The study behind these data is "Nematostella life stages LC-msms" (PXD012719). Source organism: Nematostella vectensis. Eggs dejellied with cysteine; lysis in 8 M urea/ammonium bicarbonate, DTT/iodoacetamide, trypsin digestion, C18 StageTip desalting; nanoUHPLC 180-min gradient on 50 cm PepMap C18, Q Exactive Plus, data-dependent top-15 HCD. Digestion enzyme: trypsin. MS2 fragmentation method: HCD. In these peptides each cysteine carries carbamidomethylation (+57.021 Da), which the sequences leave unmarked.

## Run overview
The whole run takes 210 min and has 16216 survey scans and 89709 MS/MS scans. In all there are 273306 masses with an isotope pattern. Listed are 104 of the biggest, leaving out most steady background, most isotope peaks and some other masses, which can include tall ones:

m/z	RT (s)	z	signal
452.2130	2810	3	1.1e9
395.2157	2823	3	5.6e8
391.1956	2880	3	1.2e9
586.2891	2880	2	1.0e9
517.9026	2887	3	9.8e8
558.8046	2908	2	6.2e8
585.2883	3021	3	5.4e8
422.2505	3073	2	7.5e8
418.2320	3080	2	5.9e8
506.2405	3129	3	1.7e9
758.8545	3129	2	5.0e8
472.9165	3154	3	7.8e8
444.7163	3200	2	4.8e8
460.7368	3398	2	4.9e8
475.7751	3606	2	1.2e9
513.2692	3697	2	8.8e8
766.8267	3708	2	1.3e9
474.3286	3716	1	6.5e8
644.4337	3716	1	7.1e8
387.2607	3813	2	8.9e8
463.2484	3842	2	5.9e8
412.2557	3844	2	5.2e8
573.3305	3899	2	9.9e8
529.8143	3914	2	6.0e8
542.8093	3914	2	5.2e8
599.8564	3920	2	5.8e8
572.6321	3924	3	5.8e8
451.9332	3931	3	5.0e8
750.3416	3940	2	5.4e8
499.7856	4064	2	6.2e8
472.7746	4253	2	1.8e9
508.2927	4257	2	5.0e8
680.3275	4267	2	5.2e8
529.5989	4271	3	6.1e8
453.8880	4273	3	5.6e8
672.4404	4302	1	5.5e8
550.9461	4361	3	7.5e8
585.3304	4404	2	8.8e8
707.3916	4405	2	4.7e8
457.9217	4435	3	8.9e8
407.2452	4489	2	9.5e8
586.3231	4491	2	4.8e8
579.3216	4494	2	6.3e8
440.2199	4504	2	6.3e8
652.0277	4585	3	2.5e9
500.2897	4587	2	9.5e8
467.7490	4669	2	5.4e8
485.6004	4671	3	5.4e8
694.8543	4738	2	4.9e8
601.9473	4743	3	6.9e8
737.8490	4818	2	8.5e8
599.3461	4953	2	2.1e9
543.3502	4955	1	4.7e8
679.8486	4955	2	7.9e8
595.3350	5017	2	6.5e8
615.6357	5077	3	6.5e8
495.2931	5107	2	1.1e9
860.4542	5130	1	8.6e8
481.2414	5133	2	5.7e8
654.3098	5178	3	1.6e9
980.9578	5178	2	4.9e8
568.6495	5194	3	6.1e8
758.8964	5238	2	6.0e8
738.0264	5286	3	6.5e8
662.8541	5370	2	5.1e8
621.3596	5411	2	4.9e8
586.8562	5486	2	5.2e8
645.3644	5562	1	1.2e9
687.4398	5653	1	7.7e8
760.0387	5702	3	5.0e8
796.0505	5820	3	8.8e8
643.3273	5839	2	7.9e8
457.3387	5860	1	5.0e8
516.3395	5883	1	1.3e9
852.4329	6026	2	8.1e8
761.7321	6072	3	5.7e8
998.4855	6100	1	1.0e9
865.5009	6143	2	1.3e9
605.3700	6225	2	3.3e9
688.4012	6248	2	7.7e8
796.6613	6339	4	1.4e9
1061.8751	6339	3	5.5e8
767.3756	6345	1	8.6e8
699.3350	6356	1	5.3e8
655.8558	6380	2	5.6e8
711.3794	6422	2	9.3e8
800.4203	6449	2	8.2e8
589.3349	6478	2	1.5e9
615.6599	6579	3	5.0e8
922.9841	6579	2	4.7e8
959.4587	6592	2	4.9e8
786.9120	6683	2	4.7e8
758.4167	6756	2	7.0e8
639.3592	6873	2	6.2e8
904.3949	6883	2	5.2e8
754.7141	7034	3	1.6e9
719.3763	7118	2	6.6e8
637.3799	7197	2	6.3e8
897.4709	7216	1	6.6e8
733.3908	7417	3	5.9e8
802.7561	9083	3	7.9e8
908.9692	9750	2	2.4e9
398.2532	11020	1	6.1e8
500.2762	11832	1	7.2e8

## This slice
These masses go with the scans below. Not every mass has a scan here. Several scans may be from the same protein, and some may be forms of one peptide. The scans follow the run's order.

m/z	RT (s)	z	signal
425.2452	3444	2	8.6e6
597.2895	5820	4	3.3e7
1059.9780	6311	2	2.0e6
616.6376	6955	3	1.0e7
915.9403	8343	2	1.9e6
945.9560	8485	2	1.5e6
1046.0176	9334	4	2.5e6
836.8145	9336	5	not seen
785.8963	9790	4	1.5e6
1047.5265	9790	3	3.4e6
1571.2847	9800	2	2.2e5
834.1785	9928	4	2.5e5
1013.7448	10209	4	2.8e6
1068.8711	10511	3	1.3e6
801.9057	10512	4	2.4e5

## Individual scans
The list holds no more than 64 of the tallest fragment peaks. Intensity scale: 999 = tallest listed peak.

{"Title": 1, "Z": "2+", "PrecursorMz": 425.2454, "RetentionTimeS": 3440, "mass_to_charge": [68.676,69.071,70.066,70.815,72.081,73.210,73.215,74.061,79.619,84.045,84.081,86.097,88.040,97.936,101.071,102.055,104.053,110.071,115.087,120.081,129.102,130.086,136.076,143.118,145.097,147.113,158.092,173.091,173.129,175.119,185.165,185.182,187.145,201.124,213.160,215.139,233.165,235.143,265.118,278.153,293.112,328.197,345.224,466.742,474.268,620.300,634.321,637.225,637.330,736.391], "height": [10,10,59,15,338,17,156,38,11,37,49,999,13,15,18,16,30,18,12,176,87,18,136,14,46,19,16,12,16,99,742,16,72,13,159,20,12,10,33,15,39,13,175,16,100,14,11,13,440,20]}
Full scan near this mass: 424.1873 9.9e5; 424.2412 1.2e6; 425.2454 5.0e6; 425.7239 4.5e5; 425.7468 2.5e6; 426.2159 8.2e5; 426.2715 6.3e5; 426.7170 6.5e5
Assignments:
72.081,imm V
84.045,imm E-18
86.097,imm L/I
102.055,imm E
136.076,imm Y
158.092,y1-17
175.119,y1
185.165,a2
213.160,b2
265.118,int YE-28
293.112,int YE
328.197,y3-17
345.224,y3
474.268,y4
620.300,y5-17
637.330,y5
Candidate: LVYEGIR
Confidence in the match: highly likely, 95%
From: Catenin alpha (NEMVEDRAFT_v1g82641, A7RIF5)

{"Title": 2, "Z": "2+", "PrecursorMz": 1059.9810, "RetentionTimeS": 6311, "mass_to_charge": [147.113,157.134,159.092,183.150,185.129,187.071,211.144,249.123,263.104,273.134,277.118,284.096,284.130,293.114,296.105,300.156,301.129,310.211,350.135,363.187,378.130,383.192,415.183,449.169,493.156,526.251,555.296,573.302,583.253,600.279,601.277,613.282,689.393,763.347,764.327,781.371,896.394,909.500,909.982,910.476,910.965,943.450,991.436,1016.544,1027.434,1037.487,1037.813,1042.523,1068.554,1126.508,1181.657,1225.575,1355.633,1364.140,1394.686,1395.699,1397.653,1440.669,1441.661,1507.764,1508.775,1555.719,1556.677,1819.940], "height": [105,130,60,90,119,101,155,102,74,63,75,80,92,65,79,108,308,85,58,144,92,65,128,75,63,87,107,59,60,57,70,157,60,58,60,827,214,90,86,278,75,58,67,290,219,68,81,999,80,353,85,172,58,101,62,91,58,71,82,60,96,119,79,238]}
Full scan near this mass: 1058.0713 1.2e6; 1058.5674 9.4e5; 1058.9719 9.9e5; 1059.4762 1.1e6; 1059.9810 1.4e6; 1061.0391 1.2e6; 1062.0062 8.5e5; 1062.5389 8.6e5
Assignments:
147.113,y1
157.134,a2
185.129,b2
300.156,b3
350.135,int FDS
363.187,y3
378.130,int DDF
415.183,b4
493.156,int DDFD
526.251,y4
613.282,y5
781.371,y7
896.394,y8
991.436,b9
1027.434,y9
1126.508,y10
1225.575,y11
1440.669,y13
1441.661,y13 isotope
Candidate: ALDDFDSQVVMDPASYSEK via the M+2 peak
Confidence in the match: almost certain, 99%
From: Catenin alpha (NEMVEDRAFT_v1g82641, A7RIF5)

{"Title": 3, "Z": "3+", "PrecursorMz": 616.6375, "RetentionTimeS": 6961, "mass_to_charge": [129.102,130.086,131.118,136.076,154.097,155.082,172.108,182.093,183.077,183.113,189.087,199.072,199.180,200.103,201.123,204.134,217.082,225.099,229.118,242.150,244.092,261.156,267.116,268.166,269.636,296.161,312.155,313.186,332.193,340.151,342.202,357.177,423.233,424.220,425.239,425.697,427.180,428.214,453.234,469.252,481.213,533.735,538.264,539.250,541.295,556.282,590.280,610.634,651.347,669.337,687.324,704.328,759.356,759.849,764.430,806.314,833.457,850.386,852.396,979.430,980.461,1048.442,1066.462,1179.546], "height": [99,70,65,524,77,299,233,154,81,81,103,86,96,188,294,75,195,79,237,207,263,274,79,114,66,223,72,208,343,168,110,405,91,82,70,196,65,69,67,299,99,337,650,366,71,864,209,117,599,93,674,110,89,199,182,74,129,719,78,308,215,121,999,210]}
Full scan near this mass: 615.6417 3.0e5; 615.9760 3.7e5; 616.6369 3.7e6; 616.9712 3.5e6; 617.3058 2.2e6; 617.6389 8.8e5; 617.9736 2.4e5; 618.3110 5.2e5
Assignments:
129.102,y1-18
130.086,y1-17
136.076,imm Y
172.108,a2
182.093,b2-18
183.077,b2-17
183.113,int LS-18
189.087,int SE-28
199.072,int SE-18
200.103,b2
201.123,int LS
204.134,y2
217.082,int SE
225.099,int SH
229.118,int DL
242.150,int LQ
244.092,int QD
261.156,y3
296.161,b3-17
313.186,b3
332.193,y4
342.202,int DLL
357.177,int LQD
423.233,b4-18
424.220,b4-17
425.697,y8^2+
428.214,int ALQD
469.252,y5
481.213,y9-18^2+
533.735,y10^2+
538.264,b5-18
539.250,b5-17
590.280,y11^2+
610.634,parent-18^3+
651.347,b6-18
687.324,y7
704.328,y13^2+
759.356,y14-18^2+
759.849,y14-17^2+
764.430,b7-18
850.386,y8
979.430,y9
1048.442,y10-18
1066.462,y10
1179.546,y11
Candidate: QALQDLLSEYMSHAGGK
Confidence in the match: almost certain, 99%
From: Catenin alpha (NEMVEDRAFT_v1g82641, A7RIF5)

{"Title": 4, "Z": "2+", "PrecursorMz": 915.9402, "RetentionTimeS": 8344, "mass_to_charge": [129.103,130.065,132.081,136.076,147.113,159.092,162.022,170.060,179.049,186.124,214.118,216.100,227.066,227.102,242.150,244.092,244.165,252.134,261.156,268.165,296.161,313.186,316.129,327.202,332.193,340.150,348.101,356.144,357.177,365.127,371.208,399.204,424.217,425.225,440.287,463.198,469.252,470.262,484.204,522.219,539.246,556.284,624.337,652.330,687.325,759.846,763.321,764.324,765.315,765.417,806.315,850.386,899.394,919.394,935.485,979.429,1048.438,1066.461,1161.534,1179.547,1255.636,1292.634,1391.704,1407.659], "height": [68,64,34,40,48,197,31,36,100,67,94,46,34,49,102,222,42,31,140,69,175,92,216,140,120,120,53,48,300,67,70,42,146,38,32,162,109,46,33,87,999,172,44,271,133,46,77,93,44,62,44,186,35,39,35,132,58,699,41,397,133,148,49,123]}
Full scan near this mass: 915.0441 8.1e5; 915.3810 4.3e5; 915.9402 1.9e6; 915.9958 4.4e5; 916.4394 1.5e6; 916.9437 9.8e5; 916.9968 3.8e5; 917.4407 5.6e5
Compared with scan 3, the neutral mass is about 17.02 Da lighter. Shared peaks include that scan's y3, y4, y5, y7, y8, y9, y10 and y11. Moved by the same mass: scan 3's b3 to 296.161.
Assignments:
129.103,y1-18
136.076,imm Y
147.113,y1
186.124,y2-18
242.150,int LQ
244.092,int QD
261.156,y3
268.165,a3
296.161,b3
313.186,int ALQ
332.193,y4
357.177,int LQD
424.217,b4
469.252,y5
470.262,int LQDL
522.219,b5-17
539.246,b5
556.284,y6
624.337,a6
652.330,b6
687.325,y7
759.846,y14-17^2+
765.417,b7
850.386,y8
979.429,y9
1066.461,y10
1161.534,y11-18
1179.547,y11
1292.634,y12
1407.659,y13
Candidate: (pyro)-QALQDLLSEYMSHAGGK
Confidence in the match: almost certain, 99%
From: Catenin alpha (NEMVEDRAFT_v1g82641, A7RIF5)

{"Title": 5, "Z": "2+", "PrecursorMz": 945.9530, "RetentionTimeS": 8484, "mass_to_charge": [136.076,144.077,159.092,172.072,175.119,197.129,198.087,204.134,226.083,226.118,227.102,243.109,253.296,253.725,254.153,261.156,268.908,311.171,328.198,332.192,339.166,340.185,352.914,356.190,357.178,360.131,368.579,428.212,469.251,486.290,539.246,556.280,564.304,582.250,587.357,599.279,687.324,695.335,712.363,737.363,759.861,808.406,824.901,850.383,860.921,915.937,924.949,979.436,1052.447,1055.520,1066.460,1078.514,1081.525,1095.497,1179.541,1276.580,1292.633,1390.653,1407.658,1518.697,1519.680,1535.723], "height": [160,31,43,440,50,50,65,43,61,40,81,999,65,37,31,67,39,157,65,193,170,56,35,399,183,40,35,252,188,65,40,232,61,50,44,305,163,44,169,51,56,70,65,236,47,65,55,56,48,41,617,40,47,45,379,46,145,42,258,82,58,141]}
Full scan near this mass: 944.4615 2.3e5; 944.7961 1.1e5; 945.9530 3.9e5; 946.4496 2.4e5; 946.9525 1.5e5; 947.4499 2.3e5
Compared with scan 3, this peptide measures about 43.00 Da heavier. Shared peaks include scan 3's y3, y4, y5, y7, y8, y9, y10 and y11. Shifted by that mass: that scan's b2 to 243.109, b3 to 356.190.
Assignments:
136.076,imm Y
144.077,a1
172.072,b1
204.134,y2
226.083,b2-17
243.109,b2
261.156,y3
328.198,a3
332.192,y4
339.166,b3-17
356.190,b3
357.178,int LQD
428.212,int ALQD
469.251,y5
556.280,y6
582.250,b5-17
599.279,b5
687.324,y7
695.335,b6-17
712.363,b6
824.901,y15^2+
850.383,y8
979.436,y9
1066.460,y10
1179.541,y11
1292.633,y12
1407.658,y13
1518.697,y14-17
1535.723,y14
Candidate: (carb)-QALQDLLSEYMSHAGGK
Confidence in the match: highly likely, 90%
From: Catenin alpha (NEMVEDRAFT_v1g82641, A7RIF5)

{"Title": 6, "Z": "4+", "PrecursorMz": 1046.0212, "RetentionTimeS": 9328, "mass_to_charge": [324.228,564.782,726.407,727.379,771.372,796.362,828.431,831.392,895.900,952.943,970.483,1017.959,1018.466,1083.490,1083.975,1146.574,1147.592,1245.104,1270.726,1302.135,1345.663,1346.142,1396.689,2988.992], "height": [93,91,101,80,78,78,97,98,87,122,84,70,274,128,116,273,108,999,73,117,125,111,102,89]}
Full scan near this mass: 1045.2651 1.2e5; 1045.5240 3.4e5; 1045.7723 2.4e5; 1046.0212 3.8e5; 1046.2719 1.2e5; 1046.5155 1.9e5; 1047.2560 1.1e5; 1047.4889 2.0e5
Assignments:
324.228,int LPL
564.782,b11-18^2+
726.407,b7
831.392,y15^2+
895.900,y16^2+
1017.959,y18^2+
1018.466,y18^2+ isotope
1083.490,y19^2+
1146.574,b11
1245.104,y22^2+
Candidate: KAVVDNVADSFLETSLPLLMMIEAAQAGNEREVEECAK via the M+3 peak
Confidence in the match: about even, 60%
From: Catenin alpha (NEMVEDRAFT_v1g82641, A7RIF5), if the peptide is right

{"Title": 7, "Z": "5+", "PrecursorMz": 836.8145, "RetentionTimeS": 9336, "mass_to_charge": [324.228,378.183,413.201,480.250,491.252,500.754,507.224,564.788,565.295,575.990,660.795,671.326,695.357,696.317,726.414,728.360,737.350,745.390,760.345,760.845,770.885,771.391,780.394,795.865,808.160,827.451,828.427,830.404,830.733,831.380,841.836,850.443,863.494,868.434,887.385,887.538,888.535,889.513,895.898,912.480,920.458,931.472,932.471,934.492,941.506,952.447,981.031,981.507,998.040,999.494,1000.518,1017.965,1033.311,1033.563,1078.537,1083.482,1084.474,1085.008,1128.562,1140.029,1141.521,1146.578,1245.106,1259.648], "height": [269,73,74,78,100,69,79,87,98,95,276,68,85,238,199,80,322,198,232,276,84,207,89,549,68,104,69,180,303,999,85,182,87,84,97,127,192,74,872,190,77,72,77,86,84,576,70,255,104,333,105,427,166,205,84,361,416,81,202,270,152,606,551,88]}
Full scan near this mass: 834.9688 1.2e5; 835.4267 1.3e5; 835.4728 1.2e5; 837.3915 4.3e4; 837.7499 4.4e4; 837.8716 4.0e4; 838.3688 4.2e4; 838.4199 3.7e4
Assignments:
324.228,int LPL
378.183,y3
491.252,b10-18^2+
507.224,y4
564.788,b11-18^2+
565.295,b11-18^2+ isotope
660.795,y11^2+
696.317,y12^2+
726.414,b7
745.390,b14^2+
760.345,y13^2+
760.845,y13^2+ isotope
780.394,b15-17^2+
795.865,y14^2+
830.404,y22^3+
830.733,y22^3+ isotope
831.380,y15^2+
887.385,y16-17^2+
895.898,y16^2+
912.480,b9
941.506,b18-18^2+
952.447,y17^2+
981.507,b10-18
998.040,b19-18^2+
1017.965,y18^2+
1083.482,y19^2+
1128.562,b11-18
1140.029,y20^2+
1146.578,b11
1245.106,y22^2+
1259.648,b12
Candidate: KAVVDNVADSFLETSLPLLMMIEAAQAGNEREVEECAK via the M+2 peak
Confidence in the match: almost certain, 99%
From: Catenin alpha (NEMVEDRAFT_v1g82641, A7RIF5)

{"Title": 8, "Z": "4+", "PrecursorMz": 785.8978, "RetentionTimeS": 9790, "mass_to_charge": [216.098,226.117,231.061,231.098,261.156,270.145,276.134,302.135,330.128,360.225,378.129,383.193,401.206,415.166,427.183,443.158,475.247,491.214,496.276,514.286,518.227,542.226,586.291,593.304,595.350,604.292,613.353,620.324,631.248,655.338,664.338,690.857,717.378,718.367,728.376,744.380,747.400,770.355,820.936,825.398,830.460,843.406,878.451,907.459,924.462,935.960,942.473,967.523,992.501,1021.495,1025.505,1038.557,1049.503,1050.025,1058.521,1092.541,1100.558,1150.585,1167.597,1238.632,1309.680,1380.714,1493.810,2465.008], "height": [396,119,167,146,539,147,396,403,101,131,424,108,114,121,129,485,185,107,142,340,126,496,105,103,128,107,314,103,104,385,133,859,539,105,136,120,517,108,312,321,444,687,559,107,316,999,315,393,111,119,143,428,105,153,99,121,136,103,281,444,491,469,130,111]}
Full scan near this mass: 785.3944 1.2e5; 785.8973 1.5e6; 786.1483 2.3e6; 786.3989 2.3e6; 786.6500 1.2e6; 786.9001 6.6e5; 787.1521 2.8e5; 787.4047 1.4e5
Assignments:
216.098,int TN
231.061,int DD
231.098,int TE
261.156,y2
302.135,int TEA
330.128,int VDD
360.225,y3
378.129,int DDF
475.247,y4
491.214,int IDDF
496.276,b5-18
514.286,b5
586.291,y5-18
595.350,b6-18
604.292,y5
613.353,b6
655.338,y12^2+
690.857,y13^2+
717.378,y6
728.376,b7
747.400,y14^2+
820.936,y15^2+
825.398,b8-18
830.460,y7
843.406,b8
878.451,y16^2+
924.462,b9-18
935.960,y17^2+
942.473,b9
967.523,y8
992.501,y18^2+
1025.505,b10-18
1038.557,y9
1150.585,y10-17
1167.597,y10
1238.632,y11
1309.680,y12
1380.714,y13
1493.810,y14
Candidate: VLTEAVDDVTNIDDFLAAAEAHILEDVNK
Confidence in the match: almost certain, 99%
From: Catenin alpha (NEMVEDRAFT_v1g82641, A7RIF5)

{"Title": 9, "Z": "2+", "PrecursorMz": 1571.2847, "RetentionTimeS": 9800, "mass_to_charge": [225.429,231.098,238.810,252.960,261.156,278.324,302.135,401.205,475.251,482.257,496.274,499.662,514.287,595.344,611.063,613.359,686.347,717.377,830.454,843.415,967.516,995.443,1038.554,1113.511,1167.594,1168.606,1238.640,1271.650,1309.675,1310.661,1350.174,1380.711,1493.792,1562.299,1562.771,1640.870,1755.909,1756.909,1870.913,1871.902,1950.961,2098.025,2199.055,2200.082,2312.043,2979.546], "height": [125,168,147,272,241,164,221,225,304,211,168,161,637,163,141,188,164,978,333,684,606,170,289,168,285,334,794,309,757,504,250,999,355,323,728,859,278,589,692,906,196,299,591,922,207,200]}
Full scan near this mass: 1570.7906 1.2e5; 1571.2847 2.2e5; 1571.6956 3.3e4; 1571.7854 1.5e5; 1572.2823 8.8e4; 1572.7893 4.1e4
Assignments:
231.098,int TE
261.156,y2
302.135,int TEA
401.205,int TEAV
475.251,y4
496.274,b5-18
514.287,b5
595.344,b6-18
613.359,b6
717.377,y6
830.454,y7
843.415,b8
967.516,y8
1038.554,y9
1167.594,y10
1168.606,y10 isotope
1238.640,y11
1309.675,y12
1380.711,y13
1493.792,y14
1562.299,parent-17^2+
1640.870,y15
1755.909,y16
1756.909,y16 isotope
1870.913,y17
1871.902,y17 isotope
2098.025,y19
2199.055,y20
Candidate: VLTEAVDDVTNIDDFLAAAEAHILEDVNK via the M+1 peak
Confidence in the match: more likely than not, 70%
Other possibilities: VLTEAVDDVTN(deam)IDDFLAAAEAHILEDVNK, less likely, 25%
The extra dalton could be deamidation or an isotope peak.
From: Catenin alpha (NEMVEDRAFT_v1g82641, A7RIF5)

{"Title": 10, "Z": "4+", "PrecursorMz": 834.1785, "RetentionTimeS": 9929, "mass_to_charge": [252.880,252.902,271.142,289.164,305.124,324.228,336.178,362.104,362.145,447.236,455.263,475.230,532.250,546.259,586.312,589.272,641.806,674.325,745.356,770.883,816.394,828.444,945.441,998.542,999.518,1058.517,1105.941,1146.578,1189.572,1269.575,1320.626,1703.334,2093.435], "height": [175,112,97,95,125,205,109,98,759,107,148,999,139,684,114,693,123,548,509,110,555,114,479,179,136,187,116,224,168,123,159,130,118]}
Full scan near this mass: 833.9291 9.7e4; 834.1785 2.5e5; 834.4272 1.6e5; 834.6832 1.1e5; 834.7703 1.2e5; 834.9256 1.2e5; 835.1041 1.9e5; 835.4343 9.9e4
Assignments:
271.142,int AAQ
324.228,int LPL
475.230,y4
546.259,y5
586.312,int PLLMM
674.325,y6
745.356,y7
816.394,y8
945.441,y9
998.542,b19-17^2+
999.518,b10
1058.517,y10
1146.578,b11
1189.572,y11
1320.626,y12
Candidate: KAVVDNVADSFLETSLPLLMMIEAAQAGNER via the M+1 peak
Confidence in the match: highly likely, 90%
From: Catenin alpha (NEMVEDRAFT_v1g82641, A7RIF5)

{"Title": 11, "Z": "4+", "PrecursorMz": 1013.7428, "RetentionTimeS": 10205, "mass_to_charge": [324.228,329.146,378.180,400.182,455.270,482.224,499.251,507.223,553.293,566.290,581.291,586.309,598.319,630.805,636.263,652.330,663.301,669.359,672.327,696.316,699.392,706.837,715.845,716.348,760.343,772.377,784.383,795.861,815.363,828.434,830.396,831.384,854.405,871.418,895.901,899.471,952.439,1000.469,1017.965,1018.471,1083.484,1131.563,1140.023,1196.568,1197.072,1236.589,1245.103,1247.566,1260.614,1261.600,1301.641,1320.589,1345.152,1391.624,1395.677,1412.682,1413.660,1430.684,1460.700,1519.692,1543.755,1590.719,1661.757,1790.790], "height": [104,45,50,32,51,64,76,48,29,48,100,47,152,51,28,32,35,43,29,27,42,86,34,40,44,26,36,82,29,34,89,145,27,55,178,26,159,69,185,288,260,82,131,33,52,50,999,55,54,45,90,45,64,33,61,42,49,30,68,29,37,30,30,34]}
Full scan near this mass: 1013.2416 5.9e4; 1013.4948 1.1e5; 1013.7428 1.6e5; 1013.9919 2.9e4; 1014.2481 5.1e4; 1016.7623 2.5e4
Assignments:
324.228,int LPL
329.146,int VDN
378.180,y3
400.182,int DNVA
455.270,int PLLM
482.224,b5-17
499.251,b5
507.223,y4
581.291,b6-17
586.309,int PLLMM
598.319,b6
636.263,y5
652.330,b7-17
669.359,b7
696.316,y12^2+
699.392,int PLLMMI
760.343,y13^2+
784.383,b8
795.861,y14^2+
830.396,y22^3+
831.384,y15^2+
871.418,b9
895.901,y16^2+
952.439,y17^2+
1000.469,b10-18
1017.965,y18^2+
1018.471,b10
1083.484,y19^2+
1131.563,b11
1140.023,y20^2+
1196.568,y21^2+
1197.072,y21^2+ isotope
1236.589,y22-17^2+
1245.103,y22^2+
1260.614,b12
1301.641,y23^2+
1320.589,y11
1345.152,y24^2+
1391.624,y12
1395.677,y25^2+
1430.684,b14-18
1519.692,y13
1543.755,b15-18
1590.719,y14
1661.757,y15
1790.790,y16
Candidate: AVVDNVADSFLETSLPLLMMIEAAQAGNEREVEECAK via the M+2 peak
Confidence in the match: almost certain, 99%
From: Catenin alpha (NEMVEDRAFT_v1g82641, A7RIF5)

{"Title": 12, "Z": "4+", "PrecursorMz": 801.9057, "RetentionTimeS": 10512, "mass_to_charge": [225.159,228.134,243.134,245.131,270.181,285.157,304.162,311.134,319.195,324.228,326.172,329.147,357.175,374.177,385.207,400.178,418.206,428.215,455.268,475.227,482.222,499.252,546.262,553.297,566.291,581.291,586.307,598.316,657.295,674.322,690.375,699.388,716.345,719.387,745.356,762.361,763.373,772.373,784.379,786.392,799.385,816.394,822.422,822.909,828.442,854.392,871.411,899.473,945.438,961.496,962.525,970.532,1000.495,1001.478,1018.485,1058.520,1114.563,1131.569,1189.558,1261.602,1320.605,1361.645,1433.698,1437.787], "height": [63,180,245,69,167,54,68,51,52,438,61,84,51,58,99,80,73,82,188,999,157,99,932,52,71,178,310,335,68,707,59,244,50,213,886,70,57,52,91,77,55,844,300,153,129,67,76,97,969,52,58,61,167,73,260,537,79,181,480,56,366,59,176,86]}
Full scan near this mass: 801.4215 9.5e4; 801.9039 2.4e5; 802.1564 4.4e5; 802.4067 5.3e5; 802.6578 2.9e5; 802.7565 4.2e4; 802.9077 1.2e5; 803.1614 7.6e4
Assignments:
243.134,int LE
245.131,int LM
270.181,b3
285.157,int NVA
304.162,y2
324.228,int LPL
329.147,y6-17^2+
374.177,int MIE
385.207,b4
418.206,y3
428.215,int VVDN
455.268,int PLLM
475.227,y4
482.222,b5-17
499.252,b5
546.262,y5
581.291,b6-17
586.307,int PLLMM
598.316,b6
657.295,y6-17
674.322,y6
745.356,y7
784.379,b8
799.385,y8-17
816.394,y8
822.422,y15^2+
854.392,b9-17
871.411,b9
945.438,y9
1018.485,b10
1058.520,y10
1131.569,b11
1189.558,y11
1320.605,y12
1361.645,b13
1433.698,y13
Candidate: AVVDNVADSFLETSLPLLMMIEAAQAGNER
Confidence in the match: almost certain, 99%
From: Catenin alpha (NEMVEDRAFT_v1g82641, A7RIF5)

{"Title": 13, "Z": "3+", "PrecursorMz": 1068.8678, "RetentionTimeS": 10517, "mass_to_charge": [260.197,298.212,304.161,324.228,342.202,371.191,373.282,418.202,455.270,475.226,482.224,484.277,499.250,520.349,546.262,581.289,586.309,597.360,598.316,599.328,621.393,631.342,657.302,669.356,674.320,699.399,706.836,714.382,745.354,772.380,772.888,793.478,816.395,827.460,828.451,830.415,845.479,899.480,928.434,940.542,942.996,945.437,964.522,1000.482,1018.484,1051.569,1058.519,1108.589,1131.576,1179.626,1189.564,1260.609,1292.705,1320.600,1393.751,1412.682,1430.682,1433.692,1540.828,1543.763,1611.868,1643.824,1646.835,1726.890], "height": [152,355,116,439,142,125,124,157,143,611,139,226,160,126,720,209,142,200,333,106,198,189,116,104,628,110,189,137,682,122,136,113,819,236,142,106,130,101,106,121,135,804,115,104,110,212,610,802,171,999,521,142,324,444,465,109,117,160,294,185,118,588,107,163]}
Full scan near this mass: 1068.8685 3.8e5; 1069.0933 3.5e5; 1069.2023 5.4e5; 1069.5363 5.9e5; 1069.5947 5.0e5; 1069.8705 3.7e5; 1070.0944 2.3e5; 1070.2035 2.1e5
Same neutral mass as scan 12, in a different charge state and at about the same time. Shared peaks include scan 12's y6, y7, y8, y9, y10, y11, y12 and y13.
Assignments:
304.161,y2
324.228,int LPL
418.202,y3
455.270,int PLLM
475.226,y4
482.224,b5-17
499.250,b5
546.262,y5
581.289,b6-17
586.309,int PLLMM
598.316,b6
669.356,b7
674.320,y6
745.354,y7
816.395,y8
945.437,y9
1018.484,b10
1058.519,y10
1131.576,b11
1189.564,y11
1260.609,b12
1320.600,y12
1430.682,b14-18
1433.692,y13
1543.763,b15-18
1643.824,y15
Candidate: AVVDNVADSFLETSLPLLMMIEAAQAGNER
Confidence in the match: almost certain, 99%
From: Catenin alpha (NEMVEDRAFT_v1g82641, A7RIF5)
Likely interfering peptide: AILLDAFTIAGSDEVTFILK (2+), giving y2 260.197, b3 298.212, y3 373.282, y4 520.349, b6 597.360, y5 621.393, b8 845.479, y9 1051.569, y10 1108.589, y11 1179.626, y12 1292.705, y13 1393.751, y14 1540.828, y15 1611.868, y16 1726.890

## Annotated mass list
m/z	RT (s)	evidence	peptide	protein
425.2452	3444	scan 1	LVYEGIR	Catenin alpha (A7RIF5)
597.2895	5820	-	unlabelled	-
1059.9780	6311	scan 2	ALDDFDSQVVMDPASYSEK via the M+2 peak	Catenin alpha (A7RIF5)
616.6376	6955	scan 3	QALQDLLSEYMSHAGGK	Catenin alpha (A7RIF5)
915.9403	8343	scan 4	(pyro)-QALQDLLSEYMSHAGGK	Catenin alpha (A7RIF5)
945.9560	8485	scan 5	(carb)-QALQDLLSEYMSHAGGK	Catenin alpha (A7RIF5)
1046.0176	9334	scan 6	KAVVDNVADSFLETSLPLLMMIEAAQAGNEREVEECAK via the M+3 peak (uncertain)	Catenin alpha (A7RIF5), if the peptide is right
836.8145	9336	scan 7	KAVVDNVADSFLETSLPLLMMIEAAQAGNEREVEECAK via the M+2 peak	Catenin alpha (A7RIF5)
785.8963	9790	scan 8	VLTEAVDDVTNIDDFLAAAEAHILEDVNK	Catenin alpha (A7RIF5)
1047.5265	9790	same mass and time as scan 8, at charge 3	VLTEAVDDVTNIDDFLAAAEAHILEDVNK	Catenin alpha (A7RIF5)
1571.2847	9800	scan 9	VLTEAVDDVTNIDDFLAAAEAHILEDVNK via the M+1 peak (uncertain)	Catenin alpha (A7RIF5)
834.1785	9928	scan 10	KAVVDNVADSFLETSLPLLMMIEAAQAGNER via the M+1 peak	Catenin alpha (A7RIF5)
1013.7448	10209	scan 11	AVVDNVADSFLETSLPLLMMIEAAQAGNEREVEECAK via the M+2 peak	Catenin alpha (A7RIF5)
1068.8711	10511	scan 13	AVVDNVADSFLETSLPLLMMIEAAQAGNER	Catenin alpha (A7RIF5)
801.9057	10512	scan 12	AVVDNVADSFLETSLPLLMMIEAAQAGNER	Catenin alpha (A7RIF5)

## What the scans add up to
- Scans 1, 2, 3, 4, 5, 7, 8, 9, 10, 11, 12 and 13: 8 peptides of Catenin alpha (NEMVEDRAFT_v1g82641, A7RIF5). These scans cover residues 264-282, 325-341, 370-407, 483-511 and 603-609 of its 628 residues. Scan 6 may belong here too.